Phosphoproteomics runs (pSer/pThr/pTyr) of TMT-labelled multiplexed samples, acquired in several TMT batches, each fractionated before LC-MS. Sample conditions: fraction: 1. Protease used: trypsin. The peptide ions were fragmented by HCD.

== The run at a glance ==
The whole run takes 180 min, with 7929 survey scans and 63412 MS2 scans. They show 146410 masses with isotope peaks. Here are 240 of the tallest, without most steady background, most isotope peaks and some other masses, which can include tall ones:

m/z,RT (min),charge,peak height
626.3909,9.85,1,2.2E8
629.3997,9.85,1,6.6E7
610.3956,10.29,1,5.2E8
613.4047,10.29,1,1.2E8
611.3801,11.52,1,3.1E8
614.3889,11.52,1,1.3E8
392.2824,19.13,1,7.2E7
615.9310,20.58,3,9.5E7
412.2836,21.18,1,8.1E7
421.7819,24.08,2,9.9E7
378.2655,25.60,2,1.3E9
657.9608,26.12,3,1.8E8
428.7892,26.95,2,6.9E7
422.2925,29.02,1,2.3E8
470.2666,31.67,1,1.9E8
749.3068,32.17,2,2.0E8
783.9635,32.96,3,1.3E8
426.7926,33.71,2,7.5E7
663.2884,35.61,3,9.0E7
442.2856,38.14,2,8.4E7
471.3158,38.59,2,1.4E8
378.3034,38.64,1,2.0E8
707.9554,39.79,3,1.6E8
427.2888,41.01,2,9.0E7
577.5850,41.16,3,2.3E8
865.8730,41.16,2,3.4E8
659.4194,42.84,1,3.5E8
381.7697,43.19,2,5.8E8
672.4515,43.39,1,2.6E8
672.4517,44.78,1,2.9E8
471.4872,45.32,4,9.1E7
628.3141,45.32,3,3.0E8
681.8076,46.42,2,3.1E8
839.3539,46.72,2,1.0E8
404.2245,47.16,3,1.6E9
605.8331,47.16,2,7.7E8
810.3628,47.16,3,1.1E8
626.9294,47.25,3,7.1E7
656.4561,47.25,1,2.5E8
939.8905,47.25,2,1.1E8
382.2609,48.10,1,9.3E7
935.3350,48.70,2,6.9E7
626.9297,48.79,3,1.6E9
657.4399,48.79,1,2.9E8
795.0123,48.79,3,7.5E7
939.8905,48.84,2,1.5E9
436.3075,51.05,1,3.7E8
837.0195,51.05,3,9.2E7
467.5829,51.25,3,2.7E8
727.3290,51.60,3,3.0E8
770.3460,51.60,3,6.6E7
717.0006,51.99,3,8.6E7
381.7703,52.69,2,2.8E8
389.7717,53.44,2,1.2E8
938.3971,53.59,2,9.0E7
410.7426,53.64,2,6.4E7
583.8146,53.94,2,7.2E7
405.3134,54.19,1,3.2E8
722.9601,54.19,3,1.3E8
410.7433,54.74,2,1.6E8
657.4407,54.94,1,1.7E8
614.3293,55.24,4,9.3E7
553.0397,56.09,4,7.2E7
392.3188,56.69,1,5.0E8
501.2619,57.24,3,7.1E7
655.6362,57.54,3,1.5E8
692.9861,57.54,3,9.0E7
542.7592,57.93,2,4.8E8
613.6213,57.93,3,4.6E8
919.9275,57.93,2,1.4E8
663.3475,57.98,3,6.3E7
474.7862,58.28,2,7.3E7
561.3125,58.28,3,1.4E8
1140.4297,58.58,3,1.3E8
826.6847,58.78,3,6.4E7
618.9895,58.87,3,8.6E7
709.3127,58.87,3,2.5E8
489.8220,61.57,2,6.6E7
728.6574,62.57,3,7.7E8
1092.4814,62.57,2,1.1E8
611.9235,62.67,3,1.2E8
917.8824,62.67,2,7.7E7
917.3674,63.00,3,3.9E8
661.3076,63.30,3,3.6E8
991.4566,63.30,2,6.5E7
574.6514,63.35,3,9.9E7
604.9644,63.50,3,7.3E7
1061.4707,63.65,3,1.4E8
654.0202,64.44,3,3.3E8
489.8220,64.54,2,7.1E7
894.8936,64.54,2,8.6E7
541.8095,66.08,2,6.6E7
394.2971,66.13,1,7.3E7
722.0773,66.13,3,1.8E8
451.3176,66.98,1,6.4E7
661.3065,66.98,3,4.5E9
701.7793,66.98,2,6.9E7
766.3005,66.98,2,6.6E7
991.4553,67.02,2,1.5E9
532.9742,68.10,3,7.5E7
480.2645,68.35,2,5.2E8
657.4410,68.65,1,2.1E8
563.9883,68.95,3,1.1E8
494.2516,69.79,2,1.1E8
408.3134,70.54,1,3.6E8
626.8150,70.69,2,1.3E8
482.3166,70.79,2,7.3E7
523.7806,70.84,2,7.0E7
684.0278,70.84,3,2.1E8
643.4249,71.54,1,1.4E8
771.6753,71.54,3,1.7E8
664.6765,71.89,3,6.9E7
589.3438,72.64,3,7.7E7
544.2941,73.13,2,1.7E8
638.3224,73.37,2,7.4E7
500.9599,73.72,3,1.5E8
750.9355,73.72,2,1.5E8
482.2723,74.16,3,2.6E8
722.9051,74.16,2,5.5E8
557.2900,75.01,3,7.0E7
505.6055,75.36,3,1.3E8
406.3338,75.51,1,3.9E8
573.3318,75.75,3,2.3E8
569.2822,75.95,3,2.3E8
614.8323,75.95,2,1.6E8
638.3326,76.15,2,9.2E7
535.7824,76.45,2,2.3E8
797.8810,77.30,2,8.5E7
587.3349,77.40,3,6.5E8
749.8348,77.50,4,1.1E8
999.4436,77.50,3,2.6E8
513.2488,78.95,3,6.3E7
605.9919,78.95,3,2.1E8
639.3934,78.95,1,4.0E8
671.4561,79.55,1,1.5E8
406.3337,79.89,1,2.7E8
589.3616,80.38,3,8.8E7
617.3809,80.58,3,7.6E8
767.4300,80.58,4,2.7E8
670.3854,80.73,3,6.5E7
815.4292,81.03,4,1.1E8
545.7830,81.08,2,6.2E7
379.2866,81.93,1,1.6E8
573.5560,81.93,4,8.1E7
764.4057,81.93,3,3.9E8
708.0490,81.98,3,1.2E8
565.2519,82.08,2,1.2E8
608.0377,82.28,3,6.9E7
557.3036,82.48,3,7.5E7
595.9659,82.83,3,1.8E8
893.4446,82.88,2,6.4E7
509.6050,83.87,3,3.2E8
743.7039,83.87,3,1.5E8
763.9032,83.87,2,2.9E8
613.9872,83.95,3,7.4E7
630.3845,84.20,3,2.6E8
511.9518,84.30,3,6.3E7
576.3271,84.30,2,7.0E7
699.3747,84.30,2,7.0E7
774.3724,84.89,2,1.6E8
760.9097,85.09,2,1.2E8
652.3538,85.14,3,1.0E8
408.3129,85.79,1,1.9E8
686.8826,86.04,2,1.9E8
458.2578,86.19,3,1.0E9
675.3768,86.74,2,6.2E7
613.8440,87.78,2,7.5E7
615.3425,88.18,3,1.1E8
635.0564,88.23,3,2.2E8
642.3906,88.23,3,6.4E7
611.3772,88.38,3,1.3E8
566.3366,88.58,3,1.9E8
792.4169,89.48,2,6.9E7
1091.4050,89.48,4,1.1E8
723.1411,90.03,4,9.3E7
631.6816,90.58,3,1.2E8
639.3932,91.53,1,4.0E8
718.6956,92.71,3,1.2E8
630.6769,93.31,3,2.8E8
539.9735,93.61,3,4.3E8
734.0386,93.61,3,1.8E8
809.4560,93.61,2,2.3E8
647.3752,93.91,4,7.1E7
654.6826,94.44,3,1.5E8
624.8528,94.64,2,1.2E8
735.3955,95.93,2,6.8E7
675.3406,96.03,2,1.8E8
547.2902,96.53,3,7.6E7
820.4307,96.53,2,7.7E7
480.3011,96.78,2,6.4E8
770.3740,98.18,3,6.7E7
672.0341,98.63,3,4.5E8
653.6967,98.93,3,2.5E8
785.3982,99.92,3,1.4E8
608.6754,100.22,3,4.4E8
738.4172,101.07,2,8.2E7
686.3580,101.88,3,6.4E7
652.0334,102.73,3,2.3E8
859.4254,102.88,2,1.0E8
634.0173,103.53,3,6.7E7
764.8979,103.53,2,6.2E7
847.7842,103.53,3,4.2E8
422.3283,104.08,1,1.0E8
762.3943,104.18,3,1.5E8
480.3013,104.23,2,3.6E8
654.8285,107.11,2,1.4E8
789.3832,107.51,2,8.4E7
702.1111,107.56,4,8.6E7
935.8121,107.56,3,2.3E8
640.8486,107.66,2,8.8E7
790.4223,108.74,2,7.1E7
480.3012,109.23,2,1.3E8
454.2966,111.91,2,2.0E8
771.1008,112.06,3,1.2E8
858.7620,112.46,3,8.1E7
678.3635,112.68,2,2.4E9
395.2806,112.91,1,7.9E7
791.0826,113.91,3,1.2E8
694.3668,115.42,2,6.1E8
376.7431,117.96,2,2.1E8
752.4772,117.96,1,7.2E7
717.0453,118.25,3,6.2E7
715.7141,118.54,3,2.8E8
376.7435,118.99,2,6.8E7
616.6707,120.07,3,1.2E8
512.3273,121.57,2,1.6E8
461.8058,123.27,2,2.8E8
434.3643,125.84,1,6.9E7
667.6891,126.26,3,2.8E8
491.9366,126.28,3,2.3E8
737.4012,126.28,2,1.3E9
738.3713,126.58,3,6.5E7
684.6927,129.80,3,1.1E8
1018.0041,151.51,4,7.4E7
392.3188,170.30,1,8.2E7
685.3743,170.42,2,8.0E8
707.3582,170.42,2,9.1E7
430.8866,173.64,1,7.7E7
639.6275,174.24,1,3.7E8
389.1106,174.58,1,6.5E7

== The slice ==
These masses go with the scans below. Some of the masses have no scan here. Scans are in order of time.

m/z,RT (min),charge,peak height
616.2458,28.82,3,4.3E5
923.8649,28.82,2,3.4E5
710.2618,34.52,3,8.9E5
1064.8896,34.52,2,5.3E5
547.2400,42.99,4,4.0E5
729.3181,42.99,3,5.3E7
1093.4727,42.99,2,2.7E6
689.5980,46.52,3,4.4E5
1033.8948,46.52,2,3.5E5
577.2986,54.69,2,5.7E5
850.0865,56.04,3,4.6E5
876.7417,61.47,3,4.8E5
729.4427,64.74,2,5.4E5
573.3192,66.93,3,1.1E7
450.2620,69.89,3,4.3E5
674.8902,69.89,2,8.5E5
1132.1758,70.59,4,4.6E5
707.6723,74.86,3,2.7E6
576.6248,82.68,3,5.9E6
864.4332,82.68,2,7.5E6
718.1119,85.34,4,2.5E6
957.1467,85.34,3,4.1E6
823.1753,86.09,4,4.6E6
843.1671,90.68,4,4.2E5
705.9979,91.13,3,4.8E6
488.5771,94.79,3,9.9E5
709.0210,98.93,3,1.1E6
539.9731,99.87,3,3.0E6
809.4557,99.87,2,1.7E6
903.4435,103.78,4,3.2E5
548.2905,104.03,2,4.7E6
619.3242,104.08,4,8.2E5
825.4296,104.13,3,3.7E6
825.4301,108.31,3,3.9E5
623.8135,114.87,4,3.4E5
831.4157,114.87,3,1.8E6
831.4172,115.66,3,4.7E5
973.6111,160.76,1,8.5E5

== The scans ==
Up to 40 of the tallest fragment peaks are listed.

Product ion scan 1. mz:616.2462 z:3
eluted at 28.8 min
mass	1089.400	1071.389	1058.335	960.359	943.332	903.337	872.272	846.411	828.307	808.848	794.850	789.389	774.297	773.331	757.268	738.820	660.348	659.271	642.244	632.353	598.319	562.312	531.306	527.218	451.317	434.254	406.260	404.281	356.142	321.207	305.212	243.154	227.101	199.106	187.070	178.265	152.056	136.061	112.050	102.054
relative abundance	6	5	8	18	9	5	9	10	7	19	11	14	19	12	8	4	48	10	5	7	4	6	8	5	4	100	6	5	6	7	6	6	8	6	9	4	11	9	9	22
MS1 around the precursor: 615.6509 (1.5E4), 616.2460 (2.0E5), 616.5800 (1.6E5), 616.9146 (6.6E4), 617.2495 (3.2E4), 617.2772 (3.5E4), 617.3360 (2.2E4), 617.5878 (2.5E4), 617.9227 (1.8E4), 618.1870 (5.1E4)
Labelled peaks:
102.054  imm. E
187.070  y2-NH3
199.106  PE-CO internal
227.101  PE internal
305.212  intact tag
356.142  PEE internal
406.260  a1
434.254  b1
531.306  b2
632.353  a3
659.271  y6-H3PO4
660.348  b3
738.820  b10²⁺
773.331  b11-H3PO4²⁺
774.297  y7-H3PO4
789.389  b4
808.848  b12-H3PO4²⁺
846.411  b5
872.272  y7
903.337  y8-H3PO4
960.359  y9-H3PO4
1058.335  y9
1089.400  y10-H3PO4
Peptide call: (tmtpro)-EPEEGEDDRDS(ph)AN [0.99]

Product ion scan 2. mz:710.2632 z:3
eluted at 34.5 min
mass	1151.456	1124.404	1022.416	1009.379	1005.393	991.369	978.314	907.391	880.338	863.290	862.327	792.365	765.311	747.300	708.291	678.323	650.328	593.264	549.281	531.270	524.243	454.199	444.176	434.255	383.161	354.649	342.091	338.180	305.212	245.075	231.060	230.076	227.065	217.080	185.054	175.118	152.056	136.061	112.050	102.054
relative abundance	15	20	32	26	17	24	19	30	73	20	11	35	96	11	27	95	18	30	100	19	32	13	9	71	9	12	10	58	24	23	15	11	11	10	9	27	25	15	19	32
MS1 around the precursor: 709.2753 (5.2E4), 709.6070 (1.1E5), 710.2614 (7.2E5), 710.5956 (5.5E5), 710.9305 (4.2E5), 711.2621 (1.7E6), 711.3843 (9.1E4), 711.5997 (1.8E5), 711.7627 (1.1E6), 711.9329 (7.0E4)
Labelled peaks:
102.054  imm. E
175.118  y1
217.080  DE-CO internal
227.065  DE-H2O internal
230.076  ND internal
231.060  DD internal
245.075  DE internal
305.212  intact tag
338.180  y2
354.649  y6-H3PO4²⁺
383.161  y7-H3PO4²⁺
434.255  b1
524.243  y4
531.270  b2-H2O
549.281  b2
593.264  y5-H3PO4
650.328  a3
678.323  b3
708.291  y6-H3PO4
765.311  y7-H3PO4
792.365  b4
863.290  y7
880.338  y8-H3PO4
907.391  b5
978.314  y8
1005.393  b6-NH3
1009.379  y9-H3PO4
1022.416  b6
1124.404  y10-H3PO4
1151.456  b7
Peptide call: (tmtpro)-EDENDDEDGDS(ph)GEYR [0.99]

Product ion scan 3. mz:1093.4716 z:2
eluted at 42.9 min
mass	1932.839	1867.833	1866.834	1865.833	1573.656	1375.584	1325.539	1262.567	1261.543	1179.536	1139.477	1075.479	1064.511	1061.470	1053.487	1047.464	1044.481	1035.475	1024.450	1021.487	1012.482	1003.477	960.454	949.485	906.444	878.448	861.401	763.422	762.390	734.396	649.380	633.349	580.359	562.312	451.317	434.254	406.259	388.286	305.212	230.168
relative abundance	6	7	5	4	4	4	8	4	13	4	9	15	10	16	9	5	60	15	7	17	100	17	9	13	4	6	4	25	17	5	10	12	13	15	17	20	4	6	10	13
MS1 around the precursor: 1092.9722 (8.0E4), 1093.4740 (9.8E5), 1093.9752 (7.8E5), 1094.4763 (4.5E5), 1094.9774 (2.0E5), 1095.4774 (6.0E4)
Labelled peaks:
305.212  intact tag
406.259  a1
434.254  b1
451.317  y1
562.312  b2
580.359  y2
633.349  b3
649.380  y3-H3PO4
734.396  a4
762.390  b4
763.422  y4-H3PO4
861.401  y4
878.448  y5-H3PO4
949.485  y6-H3PO4
960.454  b6-CH4SO
1024.450  b6
1044.481  precursor-H3PO4²⁺
1047.464  y6
1061.470  precursor-CH4SO²⁺
1064.511  y7-H3PO4
1075.479  b7-CH4SO
1139.477  b7
1179.536  y8-H3PO4
1261.543  b9-CH4SO
1325.539  b9
1375.584  b10-CH4SO
Peptide call: (tmtpro)-EQAEM(ox)DDADNS(ph)EK(tmtpro) [0.99]

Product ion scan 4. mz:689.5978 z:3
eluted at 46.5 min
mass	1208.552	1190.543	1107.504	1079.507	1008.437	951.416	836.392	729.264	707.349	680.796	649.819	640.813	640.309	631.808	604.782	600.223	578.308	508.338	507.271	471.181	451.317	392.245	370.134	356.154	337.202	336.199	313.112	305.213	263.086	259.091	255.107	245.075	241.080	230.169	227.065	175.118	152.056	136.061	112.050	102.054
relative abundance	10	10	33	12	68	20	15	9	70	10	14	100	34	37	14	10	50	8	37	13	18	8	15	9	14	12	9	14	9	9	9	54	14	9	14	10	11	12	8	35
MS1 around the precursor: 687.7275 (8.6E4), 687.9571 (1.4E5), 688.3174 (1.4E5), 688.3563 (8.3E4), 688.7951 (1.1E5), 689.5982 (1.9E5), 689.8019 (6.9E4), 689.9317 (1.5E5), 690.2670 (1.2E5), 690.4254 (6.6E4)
Labelled peaks:
102.054  imm. E
241.080  EE-H2O internal
245.075  y2-H2O
259.091  EE internal
263.086  y2
305.213  intact tag
392.245  b1
507.271  b2
578.308  b3
707.349  b4
836.392  b5
951.416  b6
1008.437  b7
1079.507  a8
1107.504  b8
1190.543  b9-H2O
1208.552  b9
Peptide call: (tmtpro)-SDAEEDGVTGS(ph)QDEED [0.98]

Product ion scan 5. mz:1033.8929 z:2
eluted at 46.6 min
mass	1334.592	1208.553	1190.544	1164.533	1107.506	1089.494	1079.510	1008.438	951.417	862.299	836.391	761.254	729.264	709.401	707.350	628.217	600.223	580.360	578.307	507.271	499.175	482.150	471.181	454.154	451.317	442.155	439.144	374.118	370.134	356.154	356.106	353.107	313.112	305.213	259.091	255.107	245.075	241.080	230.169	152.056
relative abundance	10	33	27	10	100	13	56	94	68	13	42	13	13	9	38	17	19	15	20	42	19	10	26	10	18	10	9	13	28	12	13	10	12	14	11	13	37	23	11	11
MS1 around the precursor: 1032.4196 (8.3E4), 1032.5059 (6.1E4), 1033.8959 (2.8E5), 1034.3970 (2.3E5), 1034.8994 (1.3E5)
The same neutral mass as scan 4, in a different charge state and at about the same time. The peaks in common include scan 4's b2, b3, b4, b5, b6, b7, b8 and b9.
Labelled peaks:
241.080  EE-H2O internal
245.075  y2-H2O
259.091  EE internal
305.213  intact tag
374.118  y3-H2O
507.271  b2
578.307  b3
707.350  b4
761.254  y7-H3PO4
836.391  b5
862.299  y8-H3PO4
951.417  b6
1008.438  b7
1079.510  a8
1089.494  b8-H2O
1107.506  b8
1190.544  b9-H2O
1208.553  b9
1334.592  b11-H3PO4
Peptide call: (tmtpro)-SDAEEDGVTGS(ph)QDEED [0.99]

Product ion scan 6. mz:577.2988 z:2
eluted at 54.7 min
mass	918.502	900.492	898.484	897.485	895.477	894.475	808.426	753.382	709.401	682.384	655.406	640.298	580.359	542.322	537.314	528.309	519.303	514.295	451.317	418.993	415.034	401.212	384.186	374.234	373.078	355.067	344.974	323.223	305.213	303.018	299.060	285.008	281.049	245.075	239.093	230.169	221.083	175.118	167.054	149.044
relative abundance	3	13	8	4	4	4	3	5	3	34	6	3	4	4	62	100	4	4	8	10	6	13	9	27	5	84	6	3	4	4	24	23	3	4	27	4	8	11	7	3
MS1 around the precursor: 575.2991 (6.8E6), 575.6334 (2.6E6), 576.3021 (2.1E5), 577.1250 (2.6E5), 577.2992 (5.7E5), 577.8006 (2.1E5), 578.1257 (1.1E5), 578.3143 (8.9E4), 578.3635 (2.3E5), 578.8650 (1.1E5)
Labelled peaks:
175.118  y1
305.213  intact tag
384.186  y3-NH3
401.212  y3
514.295  y4
528.309  precursor-H3PO4²⁺
542.322  b3-H3PO4
640.298  b3
655.406  b4-H3PO4
682.384  y6
753.382  b4
Peptide call: (tmtpro)-S(ph)PALPER [0.98]

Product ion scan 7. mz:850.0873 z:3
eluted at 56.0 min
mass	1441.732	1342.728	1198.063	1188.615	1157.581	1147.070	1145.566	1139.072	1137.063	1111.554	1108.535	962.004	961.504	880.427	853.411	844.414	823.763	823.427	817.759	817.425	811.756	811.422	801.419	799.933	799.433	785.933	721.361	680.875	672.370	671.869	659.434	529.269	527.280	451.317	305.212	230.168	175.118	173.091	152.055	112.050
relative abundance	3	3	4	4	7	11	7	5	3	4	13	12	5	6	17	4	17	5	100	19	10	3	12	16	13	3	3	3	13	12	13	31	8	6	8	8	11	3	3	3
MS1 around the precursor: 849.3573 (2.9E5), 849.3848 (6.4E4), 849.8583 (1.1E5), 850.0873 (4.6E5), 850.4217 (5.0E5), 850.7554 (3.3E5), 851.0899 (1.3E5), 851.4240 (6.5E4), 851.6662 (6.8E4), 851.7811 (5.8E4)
Labelled peaks:
175.118  y1
305.212  intact tag
529.269  y4
671.869  y10-H3PO4²⁺
672.370  y10-H3PO4²⁺ iso1
799.433  b10²⁺
799.933  b10²⁺ iso1
817.425  precursor-H3PO4³⁺
844.414  precursor-NH3³⁺
853.411  y8-H3PO4
880.427  b6
961.504  b14-H3PO4²⁺
1108.535  b8
1342.728  y10-H3PO4
Peptide call: (tmtpro)-SGSSQELDGK(tmtpro)PSAS(ph)PQER [0.80]; or (tmtpro)-SGSSQELDGK(tmtpro)PS(ph)ASPQER [0.10]

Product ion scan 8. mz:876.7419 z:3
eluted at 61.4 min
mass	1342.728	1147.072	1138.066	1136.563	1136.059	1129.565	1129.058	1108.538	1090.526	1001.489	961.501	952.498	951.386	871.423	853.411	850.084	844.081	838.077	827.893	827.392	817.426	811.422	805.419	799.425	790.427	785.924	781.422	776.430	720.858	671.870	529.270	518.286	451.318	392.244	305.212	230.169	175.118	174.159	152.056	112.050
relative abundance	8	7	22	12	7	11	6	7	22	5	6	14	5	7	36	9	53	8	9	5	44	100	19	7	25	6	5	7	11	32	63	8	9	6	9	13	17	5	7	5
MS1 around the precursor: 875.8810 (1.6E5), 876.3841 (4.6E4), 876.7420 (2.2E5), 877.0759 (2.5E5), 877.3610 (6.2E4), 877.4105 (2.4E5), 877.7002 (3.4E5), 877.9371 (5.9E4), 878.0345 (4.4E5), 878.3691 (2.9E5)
Labelled peaks:
175.118  y1
305.212  intact tag
392.244  b1
518.286  b3-H3PO4
529.270  y4
671.870  y10-H3PO4²⁺
720.858  y10²⁺
785.924  y12-H3PO4²⁺
790.427  b10-H3PO4²⁺
844.081  precursor-H3PO4³⁺
853.411  y8-H3PO4
951.386  y8
1001.489  b14-H3PO4²⁺
1090.526  b8-H3PO4
1342.728  y10-H3PO4
Peptide call: (tmtpro)-SGS(ph)SQELDGK(tmtpro)PSAS(ph)PQER [0.60]; or (tmtpro)-SGSS(ph)QELDGK(tmtpro)PSAS(ph)PQER [0.20]; or (tmtpro)-SGS(ph)SQELDGK(tmtpro)PS(ph)ASPQER [0.05]; or anything else [0.15]

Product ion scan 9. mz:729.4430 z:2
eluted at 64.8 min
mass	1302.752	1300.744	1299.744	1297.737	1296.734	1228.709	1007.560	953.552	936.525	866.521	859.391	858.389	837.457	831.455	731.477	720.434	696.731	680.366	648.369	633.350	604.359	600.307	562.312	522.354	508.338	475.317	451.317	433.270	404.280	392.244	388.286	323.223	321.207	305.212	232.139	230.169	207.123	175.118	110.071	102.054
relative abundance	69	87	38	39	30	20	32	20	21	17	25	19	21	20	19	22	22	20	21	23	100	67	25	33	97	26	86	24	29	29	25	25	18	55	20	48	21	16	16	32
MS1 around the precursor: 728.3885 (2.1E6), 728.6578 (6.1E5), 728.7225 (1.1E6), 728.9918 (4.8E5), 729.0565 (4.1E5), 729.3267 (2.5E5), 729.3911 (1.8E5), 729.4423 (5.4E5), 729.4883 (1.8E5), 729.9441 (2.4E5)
Labelled peaks:
305.212  intact tag
392.244  b1
451.317  y1
522.354  y2
720.434  precursor-H2O²⁺
837.457  b6
866.521  y6
936.525  b7
953.552  y7
1007.560  b8
Peptide call: (tmtpro)-SLSSGTVAK(tmtpro) [0.99]

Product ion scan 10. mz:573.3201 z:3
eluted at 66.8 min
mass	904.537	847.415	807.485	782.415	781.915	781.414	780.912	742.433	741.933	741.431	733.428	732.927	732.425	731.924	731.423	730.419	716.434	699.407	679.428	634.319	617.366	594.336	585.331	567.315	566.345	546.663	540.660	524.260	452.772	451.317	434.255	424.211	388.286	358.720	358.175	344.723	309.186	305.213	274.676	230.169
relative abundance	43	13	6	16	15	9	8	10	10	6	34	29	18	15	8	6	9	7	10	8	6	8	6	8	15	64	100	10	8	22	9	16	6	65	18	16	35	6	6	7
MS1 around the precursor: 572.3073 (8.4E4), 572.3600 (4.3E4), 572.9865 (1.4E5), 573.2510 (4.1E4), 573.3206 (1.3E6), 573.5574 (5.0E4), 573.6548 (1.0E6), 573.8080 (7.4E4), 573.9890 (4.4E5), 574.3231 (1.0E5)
Labelled peaks:
274.676  b2²⁺
305.213  intact tag
309.186  b3-H3PO4²⁺
358.175  b3²⁺
358.720  b4-H3PO4²⁺
451.317  y1
452.772  y6²⁺
540.660  precursor-H3PO4³⁺
566.345  y2
567.315  precursor-H2O³⁺
585.331  b9-H3PO4²⁺
617.366  b3-H3PO4
634.319  b9²⁺
679.428  y3
716.434  b4-H3PO4
807.485  y5
904.537  y6
Peptide call: (tmtpro)-SRS(ph)VPGALDK(tmtpro) [0.90]; or (tmtpro)-S(ph)RSVPGALDK(tmtpro) [0.05]

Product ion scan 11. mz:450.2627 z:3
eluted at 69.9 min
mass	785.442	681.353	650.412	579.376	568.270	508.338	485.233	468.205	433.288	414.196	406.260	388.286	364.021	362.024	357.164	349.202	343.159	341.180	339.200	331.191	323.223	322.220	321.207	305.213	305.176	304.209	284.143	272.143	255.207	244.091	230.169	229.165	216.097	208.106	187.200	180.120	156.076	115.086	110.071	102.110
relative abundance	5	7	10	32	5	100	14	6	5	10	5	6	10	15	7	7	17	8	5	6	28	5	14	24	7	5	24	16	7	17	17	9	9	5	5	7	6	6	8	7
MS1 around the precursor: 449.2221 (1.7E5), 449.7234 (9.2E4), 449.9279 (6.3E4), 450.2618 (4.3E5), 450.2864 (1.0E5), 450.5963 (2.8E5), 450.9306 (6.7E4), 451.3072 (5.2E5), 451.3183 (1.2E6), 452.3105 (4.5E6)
Labelled peaks:
216.097  a2
244.091  b2
305.213  intact tag
343.159  b3
414.196  b4
468.205  b5-NH3
485.233  b5
508.338  y2
579.376  y3
650.412  y4
681.353  b7-H2O
Peptide call: NEVAALTAAGK(tmtpro) [0.99]

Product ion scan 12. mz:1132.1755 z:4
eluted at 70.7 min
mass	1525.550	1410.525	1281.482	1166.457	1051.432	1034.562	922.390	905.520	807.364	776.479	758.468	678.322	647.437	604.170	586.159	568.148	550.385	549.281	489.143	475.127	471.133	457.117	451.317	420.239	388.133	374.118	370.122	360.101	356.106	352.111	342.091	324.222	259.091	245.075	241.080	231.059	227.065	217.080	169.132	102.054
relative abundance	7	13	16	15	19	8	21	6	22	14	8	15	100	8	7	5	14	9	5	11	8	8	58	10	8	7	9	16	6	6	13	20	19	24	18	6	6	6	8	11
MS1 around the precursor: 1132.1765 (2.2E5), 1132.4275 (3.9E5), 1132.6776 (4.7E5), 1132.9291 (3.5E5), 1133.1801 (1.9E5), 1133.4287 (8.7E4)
Labelled peaks:
102.054  imm. E
217.080  ED-CO internal
227.065  ED-H2O internal
231.059  DD internal
241.080  EE-H2O internal
245.075  ED internal
259.091  EE internal
324.222  y3²⁺
342.091  DED-H2O internal
356.106  EED-H2O internal
360.101  DED internal
370.122  EEE-H2O internal
374.118  EED internal
388.133  EEE internal
420.239  b1
451.317  y1
475.127  DEDD internal
489.143  EDED internal
549.281  b2
550.385  y2
647.437  y3
678.322  b3
758.468  y4-H2O
776.479  y4
807.364  b4
905.520  y5
922.390  b5
1034.562  y6
1051.432  b6
1166.457  b7
1281.482  b8
1410.525  b9
1525.550  b10
Peptide call: (tmtpro)-DEEEDEDDEDEDDEEEDDEDDDEEEEEEEPVK(tmtpro) [0.99]

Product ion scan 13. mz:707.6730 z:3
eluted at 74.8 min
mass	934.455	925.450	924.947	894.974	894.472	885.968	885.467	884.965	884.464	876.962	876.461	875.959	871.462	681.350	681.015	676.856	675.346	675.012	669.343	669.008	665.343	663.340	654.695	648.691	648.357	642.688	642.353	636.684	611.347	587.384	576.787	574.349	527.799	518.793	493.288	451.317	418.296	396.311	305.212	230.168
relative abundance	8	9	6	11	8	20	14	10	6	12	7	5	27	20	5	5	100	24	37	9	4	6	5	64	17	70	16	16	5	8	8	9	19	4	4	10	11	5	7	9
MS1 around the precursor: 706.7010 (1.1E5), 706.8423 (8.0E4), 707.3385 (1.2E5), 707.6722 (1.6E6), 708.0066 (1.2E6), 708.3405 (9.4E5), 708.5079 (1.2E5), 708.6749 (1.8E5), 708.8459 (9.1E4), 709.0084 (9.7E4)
Labelled peaks:
305.212  intact tag
418.296  b1
451.317  y1
493.288  b7-H3PO4²⁺
574.349  b3-H3PO4
576.787  b8-H3PO4²⁺
611.347  y2
675.012  precursor-H3PO4³⁺
871.462  y4
Peptide call: (tmtpro)-LSS(ph)TGPRS(ph)PYC(cam)K(tmtpro) [0.40]; or (tmtpro)-LS(ph)STGPRS(ph)PYC(cam)K(tmtpro) [0.30]; or (tmtpro)-LSST(ph)GPRS(ph)PYC(cam)K(tmtpro) [0.10]; or anything else [0.20]

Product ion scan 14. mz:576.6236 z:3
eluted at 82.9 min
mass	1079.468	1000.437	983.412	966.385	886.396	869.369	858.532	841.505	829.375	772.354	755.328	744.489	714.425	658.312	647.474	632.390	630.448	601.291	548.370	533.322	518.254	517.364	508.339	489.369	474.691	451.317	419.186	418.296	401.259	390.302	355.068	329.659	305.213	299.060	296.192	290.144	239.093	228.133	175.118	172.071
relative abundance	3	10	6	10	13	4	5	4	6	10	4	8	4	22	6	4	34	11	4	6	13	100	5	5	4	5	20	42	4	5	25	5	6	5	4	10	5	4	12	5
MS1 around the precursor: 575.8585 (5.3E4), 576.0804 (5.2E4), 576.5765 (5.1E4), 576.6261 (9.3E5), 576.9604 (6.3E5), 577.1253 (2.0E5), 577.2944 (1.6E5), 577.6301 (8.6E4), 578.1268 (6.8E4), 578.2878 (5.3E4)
Labelled peaks:
172.071  NG internal
175.118  y1
228.133  IN internal
290.144  y2
305.213  intact tag
329.659  y6-H3PO4²⁺
390.302  a1
418.296  b1
419.186  y3
489.369  a2
517.364  b2
518.254  y4
601.291  y5-H3PO4
630.448  b3
658.312  y6-H3PO4
744.489  b4
772.354  y7-H3PO4
829.375  y8-H3PO4
841.505  b6-NH3
858.532  b6
886.396  y9-H3PO4
1000.437  y10-H3PO4
Peptide call: (tmtpro)-LVINGGNGT(ph)VEDR [0.99]

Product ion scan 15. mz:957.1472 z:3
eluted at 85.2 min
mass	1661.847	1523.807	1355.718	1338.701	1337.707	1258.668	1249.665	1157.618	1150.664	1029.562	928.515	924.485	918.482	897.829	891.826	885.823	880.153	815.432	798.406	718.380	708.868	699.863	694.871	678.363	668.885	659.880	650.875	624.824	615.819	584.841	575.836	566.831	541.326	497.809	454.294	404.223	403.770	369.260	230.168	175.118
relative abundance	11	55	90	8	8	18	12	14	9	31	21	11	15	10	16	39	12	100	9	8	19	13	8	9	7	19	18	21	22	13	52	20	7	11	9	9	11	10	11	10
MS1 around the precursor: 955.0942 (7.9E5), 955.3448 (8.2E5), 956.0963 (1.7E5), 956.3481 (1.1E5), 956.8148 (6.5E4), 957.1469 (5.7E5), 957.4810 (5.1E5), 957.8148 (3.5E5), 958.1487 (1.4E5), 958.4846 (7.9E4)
Labelled peaks:
175.118  y1
369.260  b1²⁺
403.770  b2-H3PO4²⁺
404.223  y3
454.294  b3-H3PO4²⁺
497.809  b4-H3PO4²⁺
541.326  b5-H3PO4²⁺
624.824  b6-H3PO4²⁺
678.363  y12²⁺
708.868  b8-H3PO4²⁺
718.380  y6
798.406  y7-NH3
815.432  y7
924.485  precursor-H3PO4³⁺
928.515  y8
1029.562  y9
1157.618  y10
1258.668  y11
1337.707  y12-H2O
1338.701  y12-NH3
1355.718  y12
1523.807  y14
Peptide call: (tmtpro)-K(tmtpro)S(ph)TSSS(ph)PAPTQTLPNSITQR [0.90]; or (tmtpro)-K(tmtpro)ST(ph)SSS(ph)PAPTQTLPNSITQR [0.05]

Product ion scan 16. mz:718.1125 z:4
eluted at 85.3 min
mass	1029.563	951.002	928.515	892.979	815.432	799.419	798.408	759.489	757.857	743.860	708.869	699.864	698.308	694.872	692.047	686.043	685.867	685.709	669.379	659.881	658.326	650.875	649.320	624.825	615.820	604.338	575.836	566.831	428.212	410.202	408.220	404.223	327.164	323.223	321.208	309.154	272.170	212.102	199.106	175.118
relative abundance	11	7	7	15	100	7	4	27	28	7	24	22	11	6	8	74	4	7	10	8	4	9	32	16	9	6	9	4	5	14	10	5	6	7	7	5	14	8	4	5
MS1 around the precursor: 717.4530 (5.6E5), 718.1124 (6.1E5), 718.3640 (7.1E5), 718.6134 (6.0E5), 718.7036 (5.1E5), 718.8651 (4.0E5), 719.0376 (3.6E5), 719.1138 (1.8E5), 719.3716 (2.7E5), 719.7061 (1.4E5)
Labelled peaks:
175.118  y1
309.154  PTQ-H2O internal
327.164  PTQ internal
404.223  y3
408.220  y7²⁺
428.212  PTQT internal
604.338  y5
624.825  b6-H3PO4²⁺
708.869  b8-H3PO4²⁺
757.857  b8²⁺
798.408  y7-NH3
815.432  y7
928.515  y8
1029.563  y9
Peptide call: (tmtpro)-K(tmtpro)STS(ph)SS(ph)PAPTQTLPNSITQR [0.20]; or (tmtpro)-K(tmtpro)STSS(ph)S(ph)PAPTQTLPNSITQR [0.20]; or (tmtpro)-K(tmtpro)S(ph)TSSS(ph)PAPTQTLPNSITQR [0.20]; or (tmtpro)-K(tmtpro)ST(ph)SSS(ph)PAPTQTLPNSITQR [0.10]; or anything else [0.30]

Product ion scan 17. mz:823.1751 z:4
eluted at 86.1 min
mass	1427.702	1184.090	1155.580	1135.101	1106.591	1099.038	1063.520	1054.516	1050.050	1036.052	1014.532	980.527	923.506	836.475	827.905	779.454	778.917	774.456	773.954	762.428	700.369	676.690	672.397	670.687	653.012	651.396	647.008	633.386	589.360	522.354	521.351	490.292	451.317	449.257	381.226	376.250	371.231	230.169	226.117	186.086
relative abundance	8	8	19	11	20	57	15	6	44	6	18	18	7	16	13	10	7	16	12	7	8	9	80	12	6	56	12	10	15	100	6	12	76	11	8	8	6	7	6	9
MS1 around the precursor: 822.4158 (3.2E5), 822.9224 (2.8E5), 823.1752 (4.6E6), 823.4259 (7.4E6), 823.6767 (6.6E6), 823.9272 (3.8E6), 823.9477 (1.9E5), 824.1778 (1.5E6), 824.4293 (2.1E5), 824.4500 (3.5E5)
Labelled peaks:
186.086  GQ internal
226.117  PQ internal
376.250  b1
381.226  y4-H2O²⁺
451.317  y1
490.292  b2
522.354  y2
589.360  b3
633.386  y3-H2O
651.396  y3
672.397  b4-H3PO4
762.428  y4-NH3
778.917  b12-H3PO4²⁺
779.454  y4
827.905  b12²⁺
836.475  y5
923.506  y6
980.527  y7
1014.532  b17-H3PO4²⁺
1050.050  b18-H3PO4²⁺
1054.516  b17-H2O²⁺
1063.520  b17²⁺
1099.038  b18²⁺
1106.591  b19-H3PO4²⁺
1135.101  b20-H3PO4²⁺
1155.580  b19²⁺
1184.090  b20²⁺
Peptide call: (tmtpro)-ANVT(ph)PQSSSELRPTTTAALGSGQEAK(tmtpro) [0.95]

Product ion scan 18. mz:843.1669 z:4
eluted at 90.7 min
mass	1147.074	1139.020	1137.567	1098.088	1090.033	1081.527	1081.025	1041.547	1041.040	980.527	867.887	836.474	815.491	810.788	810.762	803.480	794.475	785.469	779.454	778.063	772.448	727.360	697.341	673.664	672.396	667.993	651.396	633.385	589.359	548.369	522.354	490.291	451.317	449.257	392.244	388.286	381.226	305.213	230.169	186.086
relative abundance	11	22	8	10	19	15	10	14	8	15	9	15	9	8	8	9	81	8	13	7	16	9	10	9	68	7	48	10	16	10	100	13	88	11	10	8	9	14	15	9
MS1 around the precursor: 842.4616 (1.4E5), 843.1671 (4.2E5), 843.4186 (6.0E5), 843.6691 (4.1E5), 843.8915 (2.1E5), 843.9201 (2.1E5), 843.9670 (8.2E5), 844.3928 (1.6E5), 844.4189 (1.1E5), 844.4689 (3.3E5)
Labelled peaks:
186.086  GQ internal
305.213  intact tag
381.226  y4-H2O²⁺
451.317  y1
490.291  b2
522.354  y2
589.359  b3
633.385  y3-H2O
651.396  y3
672.396  b4-H3PO4
779.454  y4
836.474  y5
867.887  b12²⁺
980.527  y7
1090.033  b18-H3PO4²⁺
1139.020  b18²⁺
Peptide call: (tmtpro)-ANVT(ph)PQSS(ph)SELRPTTTAALGSGQEAK(tmtpro) [0.30]; or (tmtpro)-ANVT(ph)PQSSS(ph)ELRPTTTAALGSGQEAK(tmtpro) [0.25]; or (tmtpro)-ANVT(ph)PQS(ph)SSELRPTTTAALGSGQEAK(tmtpro) [0.20]; or anything else [0.25]

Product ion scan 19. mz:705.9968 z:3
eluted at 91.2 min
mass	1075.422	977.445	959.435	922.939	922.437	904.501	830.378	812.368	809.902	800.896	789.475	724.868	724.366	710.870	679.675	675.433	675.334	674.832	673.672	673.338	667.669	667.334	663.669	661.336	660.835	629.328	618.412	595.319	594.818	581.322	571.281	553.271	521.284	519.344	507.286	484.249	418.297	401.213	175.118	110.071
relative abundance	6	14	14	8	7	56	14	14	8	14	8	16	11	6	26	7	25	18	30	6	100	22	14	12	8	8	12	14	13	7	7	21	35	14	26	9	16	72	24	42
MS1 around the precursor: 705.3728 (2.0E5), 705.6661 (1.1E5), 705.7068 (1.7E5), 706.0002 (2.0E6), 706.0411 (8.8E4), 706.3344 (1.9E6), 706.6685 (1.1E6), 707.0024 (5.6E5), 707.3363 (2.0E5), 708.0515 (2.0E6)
Labelled peaks:
110.071  imm. H
175.118  y1
401.213  y3
418.297  b1
484.249  y4-H3PO4
519.344  b2
521.284  b7²⁺
571.281  y5-H3PO4
594.818  b8²⁺
595.319  b8²⁺ iso1
618.412  b3
673.338  precursor-H3PO4³⁺
674.832  b9²⁺
675.334  b9²⁺ iso1
675.433  b4
724.366  b10²⁺
724.868  b10²⁺ iso1
789.475  b5
830.378  y7-H3PO4
904.501  b6
977.445  y8-H3PO4
1075.422  y8
Peptide call: (tmtpro)-ITVGNDHFC(cam)VST(ph)PER [0.95]

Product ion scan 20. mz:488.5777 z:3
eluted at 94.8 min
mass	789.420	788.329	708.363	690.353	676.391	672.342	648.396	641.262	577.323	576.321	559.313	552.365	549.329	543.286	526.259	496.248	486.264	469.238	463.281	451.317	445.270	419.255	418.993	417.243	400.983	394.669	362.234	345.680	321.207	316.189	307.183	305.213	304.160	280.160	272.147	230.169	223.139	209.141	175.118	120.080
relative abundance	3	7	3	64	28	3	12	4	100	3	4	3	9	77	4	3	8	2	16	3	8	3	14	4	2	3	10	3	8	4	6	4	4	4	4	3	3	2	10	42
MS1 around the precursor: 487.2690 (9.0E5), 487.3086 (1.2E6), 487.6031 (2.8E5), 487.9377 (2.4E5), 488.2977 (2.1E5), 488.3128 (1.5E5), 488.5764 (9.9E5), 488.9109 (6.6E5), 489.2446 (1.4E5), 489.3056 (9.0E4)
Labelled peaks:
120.080  imm. F
175.118  y1
272.147  y5-H3PO4²⁺
304.160  y2
305.213  intact tag
345.680  y6-H3PO4²⁺
362.234  b1
394.669  y6²⁺
417.243  y3
445.270  b2-H2O
463.281  b2
486.264  y4-H3PO4
543.286  y5-H3PO4
549.329  a3
559.313  b3-H2O
577.323  b3
641.262  y5
648.396  a4
676.391  b4
690.353  y6-H3PO4
788.329  y6
789.420  y7-H3PO4
Peptide call: (tmtpro)-GTNVFGS(ph)LER [0.99]

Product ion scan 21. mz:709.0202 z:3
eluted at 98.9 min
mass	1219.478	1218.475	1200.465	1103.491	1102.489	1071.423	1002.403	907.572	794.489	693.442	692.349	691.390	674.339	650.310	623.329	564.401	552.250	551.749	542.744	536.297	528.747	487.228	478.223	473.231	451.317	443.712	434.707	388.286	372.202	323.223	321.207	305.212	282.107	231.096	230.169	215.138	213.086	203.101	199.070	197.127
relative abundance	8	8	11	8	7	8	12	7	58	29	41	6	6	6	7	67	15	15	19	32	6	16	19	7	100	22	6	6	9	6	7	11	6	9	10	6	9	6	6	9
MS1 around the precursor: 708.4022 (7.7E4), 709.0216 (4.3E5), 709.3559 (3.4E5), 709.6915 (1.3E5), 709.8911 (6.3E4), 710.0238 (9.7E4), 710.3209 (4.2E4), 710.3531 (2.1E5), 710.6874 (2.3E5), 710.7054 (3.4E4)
Labelled peaks:
197.127  IT-H2O internal
203.101  TE-CO internal
213.086  PD internal
215.138  IT internal
231.096  TE internal
305.212  intact tag
451.317  y1
536.297  b3
564.401  y2
623.329  b4
692.349  b5-H3PO4
693.442  y3
794.489  y4
907.572  y5
1002.403  b7
1071.423  b8-H2O
1200.465  b9-H2O
1218.475  b9
1219.478  b9 iso1
Peptide call: (tmtpro)-SGSSS(ph)PDSEITELK(tmtpro) [0.95]

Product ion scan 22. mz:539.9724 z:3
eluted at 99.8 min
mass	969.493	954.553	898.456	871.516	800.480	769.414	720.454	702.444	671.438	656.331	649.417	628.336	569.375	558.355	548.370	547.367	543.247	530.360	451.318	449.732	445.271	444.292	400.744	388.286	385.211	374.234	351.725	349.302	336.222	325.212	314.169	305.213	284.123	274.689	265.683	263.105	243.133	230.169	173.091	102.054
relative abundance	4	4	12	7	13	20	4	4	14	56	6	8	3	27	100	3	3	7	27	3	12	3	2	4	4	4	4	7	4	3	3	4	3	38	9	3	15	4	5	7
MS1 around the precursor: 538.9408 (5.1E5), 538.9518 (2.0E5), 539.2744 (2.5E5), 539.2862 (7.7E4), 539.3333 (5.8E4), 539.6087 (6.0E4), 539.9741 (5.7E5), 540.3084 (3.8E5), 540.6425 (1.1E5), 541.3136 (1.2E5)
Labelled peaks:
102.054  imm. E
173.091  AT internal
243.133  LE internal
274.689  y2²⁺
305.213  intact tag
314.169  LEA internal
325.212  y3²⁺
351.725  y4-H2O²⁺
445.271  b2-H3PO4
451.318  y1
530.360  y2-H2O
543.247  b2
548.370  y2
558.355  b3-H3PO4
628.336  a3
649.417  y3
656.331  b3
671.438  b4-H3PO4
702.444  y4-H2O
720.454  y4
769.414  b4
800.480  b5-H3PO4
871.516  b6-H3PO4
898.456  b5
969.493  b6
Peptide call: (tmtpro)-S(ph)AILEATPK(tmtpro) [0.98]

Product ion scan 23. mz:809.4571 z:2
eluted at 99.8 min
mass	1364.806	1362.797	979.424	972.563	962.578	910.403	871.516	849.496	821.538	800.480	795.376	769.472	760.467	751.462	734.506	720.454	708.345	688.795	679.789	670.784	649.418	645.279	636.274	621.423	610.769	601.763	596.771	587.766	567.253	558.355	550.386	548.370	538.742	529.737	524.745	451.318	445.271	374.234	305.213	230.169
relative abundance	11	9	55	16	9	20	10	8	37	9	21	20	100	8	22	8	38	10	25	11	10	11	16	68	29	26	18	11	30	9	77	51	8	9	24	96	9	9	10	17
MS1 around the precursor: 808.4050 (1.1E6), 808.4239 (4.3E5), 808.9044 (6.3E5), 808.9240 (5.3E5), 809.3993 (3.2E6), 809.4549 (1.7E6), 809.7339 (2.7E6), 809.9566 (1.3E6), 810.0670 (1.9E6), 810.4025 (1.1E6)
Same neutral mass as scan 22, at another charge and at about the same time. The peaks in common include that scan's y1, y2, y3 and y4.
Labelled peaks:
305.213  intact tag
445.271  b2-H3PO4
451.318  y1
548.370  y2
558.355  b3-H3PO4
649.418  y3
720.454  y4
760.467  precursor-H3PO4²⁺
800.480  b5-H3PO4
849.496  y5
871.516  b6-H3PO4
962.578  y6
972.563  b7-H3PO4
Peptide call: (tmtpro)-S(ph)AILEATPK(tmtpro) [0.99]

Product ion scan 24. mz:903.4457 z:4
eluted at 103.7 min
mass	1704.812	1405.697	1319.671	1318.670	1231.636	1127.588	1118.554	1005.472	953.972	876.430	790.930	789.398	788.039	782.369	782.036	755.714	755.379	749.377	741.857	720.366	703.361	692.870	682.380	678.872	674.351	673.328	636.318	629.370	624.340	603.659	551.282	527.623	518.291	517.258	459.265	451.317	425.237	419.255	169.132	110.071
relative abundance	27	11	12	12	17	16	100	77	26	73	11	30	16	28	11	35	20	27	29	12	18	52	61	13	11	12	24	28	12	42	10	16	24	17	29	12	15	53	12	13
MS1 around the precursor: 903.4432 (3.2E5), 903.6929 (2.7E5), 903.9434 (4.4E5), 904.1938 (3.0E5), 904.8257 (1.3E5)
Labelled peaks:
110.071  imm. H
419.255  b1
425.237  PVLD internal
459.265  y4
517.258  b6²⁺
624.340  b9-H3PO4²⁺
629.370  y6
636.318  b14³⁺
673.328  b9²⁺
682.380  b4-H3PO4
692.870  b10-H3PO4²⁺
703.361  y13²⁺
741.857  b10²⁺
789.398  y7
790.930  b12-H3PO4²⁺
876.430  y8
953.972  b14²⁺
1005.472  y9
1118.554  y10
1231.636  y11
1318.670  y12
1319.671  y12 iso1
1405.697  y13
1704.812  y16
Peptide call: (tmtpro)-NPPS(ph)PRPSQHPVLDPDSSSILESC(cam)GLGVQR [0.95]

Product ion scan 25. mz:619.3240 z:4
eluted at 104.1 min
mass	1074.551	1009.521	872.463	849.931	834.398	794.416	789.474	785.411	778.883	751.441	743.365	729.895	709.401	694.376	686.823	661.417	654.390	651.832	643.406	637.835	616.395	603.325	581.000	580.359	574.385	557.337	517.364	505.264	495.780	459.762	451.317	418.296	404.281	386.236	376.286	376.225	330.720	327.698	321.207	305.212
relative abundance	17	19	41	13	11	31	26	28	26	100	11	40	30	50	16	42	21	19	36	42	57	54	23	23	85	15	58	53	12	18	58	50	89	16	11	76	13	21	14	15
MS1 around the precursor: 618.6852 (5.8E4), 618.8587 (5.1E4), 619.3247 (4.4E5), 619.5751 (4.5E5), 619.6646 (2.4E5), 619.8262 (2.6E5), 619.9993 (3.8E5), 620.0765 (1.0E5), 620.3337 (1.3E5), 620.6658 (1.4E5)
Labelled peaks:
305.212  intact tag
376.286  a1
404.281  b1
451.317  y1
505.264  y5²⁺
517.364  b2
574.385  b3
580.359  y2
603.325  y7²⁺
637.835  y8-H3PO4²⁺
643.406  b4-H2O
661.417  b4
686.823  y8²⁺
694.376  y9-H3PO4²⁺
709.401  y3
729.895  y10-H3PO4²⁺
743.365  y9²⁺
778.883  y10²⁺
789.474  b5
794.416  y11-H3PO4²⁺
834.398  y11-H2O²⁺
872.463  y4
1009.521  y5
Peptide call: (tmtpro)-VLGSQEALS(ph)PVHYEEK(tmtpro) [0.99]

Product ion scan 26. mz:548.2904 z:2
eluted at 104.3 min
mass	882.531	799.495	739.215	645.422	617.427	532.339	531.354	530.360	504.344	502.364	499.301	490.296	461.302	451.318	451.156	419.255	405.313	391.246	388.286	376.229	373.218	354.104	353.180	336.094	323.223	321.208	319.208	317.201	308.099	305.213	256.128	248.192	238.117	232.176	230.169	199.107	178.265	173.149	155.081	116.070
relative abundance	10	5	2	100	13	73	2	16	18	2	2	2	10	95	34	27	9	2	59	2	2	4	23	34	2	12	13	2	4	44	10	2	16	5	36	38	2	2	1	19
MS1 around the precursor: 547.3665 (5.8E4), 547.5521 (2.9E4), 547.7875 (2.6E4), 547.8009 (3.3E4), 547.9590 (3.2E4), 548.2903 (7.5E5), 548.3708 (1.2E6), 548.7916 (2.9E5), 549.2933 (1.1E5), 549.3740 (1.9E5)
Labelled peaks:
116.070  y1
155.081  PG internal
199.107  y2-H3PO4
256.128  y3-H3PO4
305.213  intact tag
336.094  y3-H2O
353.180  y4-H3PO4
354.104  y3
419.255  b1
451.156  y4
499.301  precursor-H3PO4²⁺
504.344  a2
532.339  b2
617.427  a3
645.422  b3
799.495  b5
882.531  b6-H3PO4
Peptide call: (tmtpro)-NILPGT(ph)P [0.50]; or (tmtpro)-NLLPGT(ph)P [0.50]

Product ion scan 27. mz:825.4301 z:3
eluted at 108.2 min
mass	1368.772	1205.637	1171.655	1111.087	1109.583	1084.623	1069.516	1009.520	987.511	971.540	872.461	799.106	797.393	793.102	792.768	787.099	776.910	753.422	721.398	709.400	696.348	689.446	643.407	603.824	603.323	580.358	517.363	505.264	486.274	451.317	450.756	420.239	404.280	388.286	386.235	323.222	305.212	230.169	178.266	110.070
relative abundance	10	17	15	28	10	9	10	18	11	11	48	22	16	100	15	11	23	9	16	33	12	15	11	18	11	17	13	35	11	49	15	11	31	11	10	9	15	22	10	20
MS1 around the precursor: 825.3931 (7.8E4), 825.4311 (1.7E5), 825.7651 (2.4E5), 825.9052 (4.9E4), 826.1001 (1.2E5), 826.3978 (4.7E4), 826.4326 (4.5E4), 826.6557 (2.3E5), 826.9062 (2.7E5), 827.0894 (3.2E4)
The same neutral mass as scan 25, in a different charge state, but 4 min later. A modification may sit on another residue here, which would move the fragments between the two sites. Recurring here: that scan's b2, y1, y2, y3, y4, y5, y5²⁺ and y7²⁺.
Labelled peaks:
110.070  imm. H
305.212  intact tag
404.280  b1
451.317  y1
505.264  y5²⁺
517.363  b2
580.358  y2
603.323  y7²⁺
643.407  b4-H3PO4
709.400  y3
792.768  precursor-H3PO4³⁺
872.461  y4
971.540  b7-H3PO4
1009.520  y5
1069.516  b7
1084.623  b8-H3PO4
1171.655  b9-H3PO4
1205.637  y7
Peptide call: (tmtpro)-VLGS(ph)QEALSPVHYEEK(tmtpro) [0.99]

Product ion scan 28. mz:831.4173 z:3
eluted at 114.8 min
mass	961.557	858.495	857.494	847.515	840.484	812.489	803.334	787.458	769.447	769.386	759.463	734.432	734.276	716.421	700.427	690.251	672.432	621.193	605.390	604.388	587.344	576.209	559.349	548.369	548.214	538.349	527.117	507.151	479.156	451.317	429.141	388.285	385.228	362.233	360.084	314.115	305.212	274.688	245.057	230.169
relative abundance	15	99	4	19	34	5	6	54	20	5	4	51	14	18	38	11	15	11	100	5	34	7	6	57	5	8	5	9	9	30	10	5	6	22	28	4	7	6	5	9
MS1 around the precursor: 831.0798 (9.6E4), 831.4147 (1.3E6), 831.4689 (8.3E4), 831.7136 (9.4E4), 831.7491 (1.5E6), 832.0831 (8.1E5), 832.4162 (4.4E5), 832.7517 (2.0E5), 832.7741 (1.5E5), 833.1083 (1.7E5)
Labelled peaks:
274.688  y2²⁺
305.212  intact tag
362.233  b1
451.317  y1
527.117  PS(ph)M(ox)D internal
548.369  y2
559.349  a3
587.344  b3
605.390  y3
672.432  a4
700.427  b4
716.421  y4-H2O
734.432  y4
759.463  a5
769.447  b5-H2O
787.458  b5
840.484  b6-H2O
847.515  y5
858.495  b6
961.557  y6
Peptide call: (tmtpro)-GPQISAPS(ph)M(ox)DFNLEGPK(tmtpro) [0.99]

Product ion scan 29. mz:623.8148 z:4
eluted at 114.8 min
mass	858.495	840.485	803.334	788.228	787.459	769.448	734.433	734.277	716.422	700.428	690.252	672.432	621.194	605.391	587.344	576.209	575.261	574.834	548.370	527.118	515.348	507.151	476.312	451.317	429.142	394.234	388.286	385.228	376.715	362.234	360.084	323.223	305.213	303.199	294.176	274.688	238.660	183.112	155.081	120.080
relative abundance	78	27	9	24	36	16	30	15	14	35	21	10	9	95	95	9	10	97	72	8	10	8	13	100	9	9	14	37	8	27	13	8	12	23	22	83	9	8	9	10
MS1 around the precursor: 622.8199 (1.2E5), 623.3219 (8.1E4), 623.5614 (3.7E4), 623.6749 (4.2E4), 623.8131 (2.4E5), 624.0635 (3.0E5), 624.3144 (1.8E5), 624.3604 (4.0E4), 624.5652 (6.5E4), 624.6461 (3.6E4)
The same neutral mass as scan 28, at another charge and at about the same time. Recurring here: that scan's b4, b5, b6, y1, y2, y2²⁺, y3 and y4.
Labelled peaks:
120.080  imm. F
155.081  GP internal
274.688  y2²⁺
303.199  y3²⁺
305.213  intact tag
362.234  b1
451.317  y1
527.118  PS(ph)M(ox)D internal
548.370  y2
587.344  b3
605.391  y3
672.432  a4
700.428  b4
716.422  y4-H2O
734.433  y4
769.448  b5-H2O
787.459  b5
788.228  PS(ph)M(ox)DFN internal
840.485  b6-H2O
858.495  b6
Peptide call: (tmtpro)-GPQISAPS(ph)M(ox)DFNLEGPK(tmtpro) [0.99]

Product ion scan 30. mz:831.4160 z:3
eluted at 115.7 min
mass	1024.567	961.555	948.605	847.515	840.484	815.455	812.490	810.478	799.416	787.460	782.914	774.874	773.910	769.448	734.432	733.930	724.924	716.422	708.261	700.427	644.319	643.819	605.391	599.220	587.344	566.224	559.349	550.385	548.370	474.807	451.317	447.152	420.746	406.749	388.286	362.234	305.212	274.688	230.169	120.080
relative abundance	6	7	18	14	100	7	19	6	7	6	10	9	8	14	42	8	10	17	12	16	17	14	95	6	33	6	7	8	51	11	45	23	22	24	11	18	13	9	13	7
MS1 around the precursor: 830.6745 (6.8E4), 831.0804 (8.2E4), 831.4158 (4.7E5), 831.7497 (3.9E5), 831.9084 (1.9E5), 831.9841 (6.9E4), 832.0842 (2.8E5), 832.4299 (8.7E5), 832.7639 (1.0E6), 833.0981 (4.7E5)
Same precursor as scan 28. A modification may sit on another residue here, which would move the fragments between the two sites. The peaks in common include that scan's b4, y1, y2, y2²⁺, y3, y4, y5 and y6.
Labelled peaks:
120.080  imm. F
274.688  y2²⁺
305.212  intact tag
362.234  b1
447.152  PSM(ox)D internal
451.317  y1
548.370  y2
559.349  a3
587.344  b3
605.391  y3
700.427  b4
708.261  PSM(ox)DFN internal
716.422  y4-H2O
734.432  y4
769.448  b5-H3PO4
840.484  b6-H3PO4
847.515  y5
961.555  y6
1024.567  b8-H3PO4
Peptide call: (tmtpro)-GPQIS(ph)APSM(ox)DFNLEGPK(tmtpro) [0.85]; or (tmtpro)-GPQISAPS(ph)M(ox)DFNLEGPK(tmtpro) [0.10]

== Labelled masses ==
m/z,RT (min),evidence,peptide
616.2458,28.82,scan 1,(tmtpro)-EPEEGEDDRDS(ph)AN
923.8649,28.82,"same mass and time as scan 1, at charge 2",(tmtpro)-EPEEGEDDRDS(ph)AN
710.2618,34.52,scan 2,(tmtpro)-EDENDDEDGDS(ph)GEYR
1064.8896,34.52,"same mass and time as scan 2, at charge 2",(tmtpro)-EDENDDEDGDS(ph)GEYR
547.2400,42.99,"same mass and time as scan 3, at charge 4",(tmtpro)-EQAEM(ox)DDADNS(ph)EK(tmtpro)
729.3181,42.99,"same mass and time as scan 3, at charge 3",(tmtpro)-EQAEM(ox)DDADNS(ph)EK(tmtpro)
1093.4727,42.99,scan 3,(tmtpro)-EQAEM(ox)DDADNS(ph)EK(tmtpro)
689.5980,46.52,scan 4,(tmtpro)-SDAEEDGVTGS(ph)QDEED
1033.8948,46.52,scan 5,(tmtpro)-SDAEEDGVTGS(ph)QDEED
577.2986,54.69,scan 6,(tmtpro)-S(ph)PALPER
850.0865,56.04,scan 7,(tmtpro)-SGSSQELDGK(tmtpro)PSAS(ph)PQER (site uncertain)
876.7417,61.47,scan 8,(tmtpro)-SGS(ph)SQELDGK(tmtpro)PSAS(ph)PQER (site uncertain)
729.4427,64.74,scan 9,(tmtpro)-SLSSGTVAK(tmtpro)
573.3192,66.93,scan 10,(tmtpro)-SRS(ph)VPGALDK(tmtpro) (site uncertain)
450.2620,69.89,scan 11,NEVAALTAAGK(tmtpro)
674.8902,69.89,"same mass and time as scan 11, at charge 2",NEVAALTAAGK(tmtpro)
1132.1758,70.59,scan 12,(tmtpro)-DEEEDEDDEDEDDEEEDDEDDDEEEEEEEPVK(tmtpro)
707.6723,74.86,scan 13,(tmtpro)-LSS(ph)TGPRS(ph)PYC(cam)K(tmtpro) (only a guess)
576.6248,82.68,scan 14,(tmtpro)-LVINGGNGT(ph)VEDR
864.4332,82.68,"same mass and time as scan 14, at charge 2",(tmtpro)-LVINGGNGT(ph)VEDR
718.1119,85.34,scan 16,(tmtpro)-K(tmtpro)STS(ph)SS(ph)PAPTQTLPNSITQR (only a guess)
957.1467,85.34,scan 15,(tmtpro)-K(tmtpro)S(ph)TSSS(ph)PAPTQTLPNSITQR (site uncertain)
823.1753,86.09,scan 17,(tmtpro)-ANVT(ph)PQSSSELRPTTTAALGSGQEAK(tmtpro)
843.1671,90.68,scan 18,(tmtpro)-ANVT(ph)PQSS(ph)SELRPTTTAALGSGQEAK(tmtpro) (only a guess)
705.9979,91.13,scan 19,(tmtpro)-ITVGNDHFC(cam)VST(ph)PER
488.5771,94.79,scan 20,(tmtpro)-GTNVFGS(ph)LER
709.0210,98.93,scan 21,(tmtpro)-SGSSS(ph)PDSEITELK(tmtpro)
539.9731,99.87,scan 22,(tmtpro)-S(ph)AILEATPK(tmtpro)
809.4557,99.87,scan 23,(tmtpro)-S(ph)AILEATPK(tmtpro)
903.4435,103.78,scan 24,(tmtpro)-NPPS(ph)PRPSQHPVLDPDSSSILESC(cam)GLGVQR
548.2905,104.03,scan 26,(tmtpro)-NILPGT(ph)P (I or L uncertain)
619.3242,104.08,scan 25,(tmtpro)-VLGSQEALS(ph)PVHYEEK(tmtpro)
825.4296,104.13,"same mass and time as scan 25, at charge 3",(tmtpro)-VLGSQEALS(ph)PVHYEEK(tmtpro)
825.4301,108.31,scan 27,(tmtpro)-VLGS(ph)QEALSPVHYEEK(tmtpro)
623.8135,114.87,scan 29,(tmtpro)-GPQISAPS(ph)M(ox)DFNLEGPK(tmtpro)
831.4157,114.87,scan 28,(tmtpro)-GPQISAPS(ph)M(ox)DFNLEGPK(tmtpro)
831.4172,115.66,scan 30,(tmtpro)-GPQIS(ph)APSM(ox)DFNLEGPK(tmtpro) (site uncertain)
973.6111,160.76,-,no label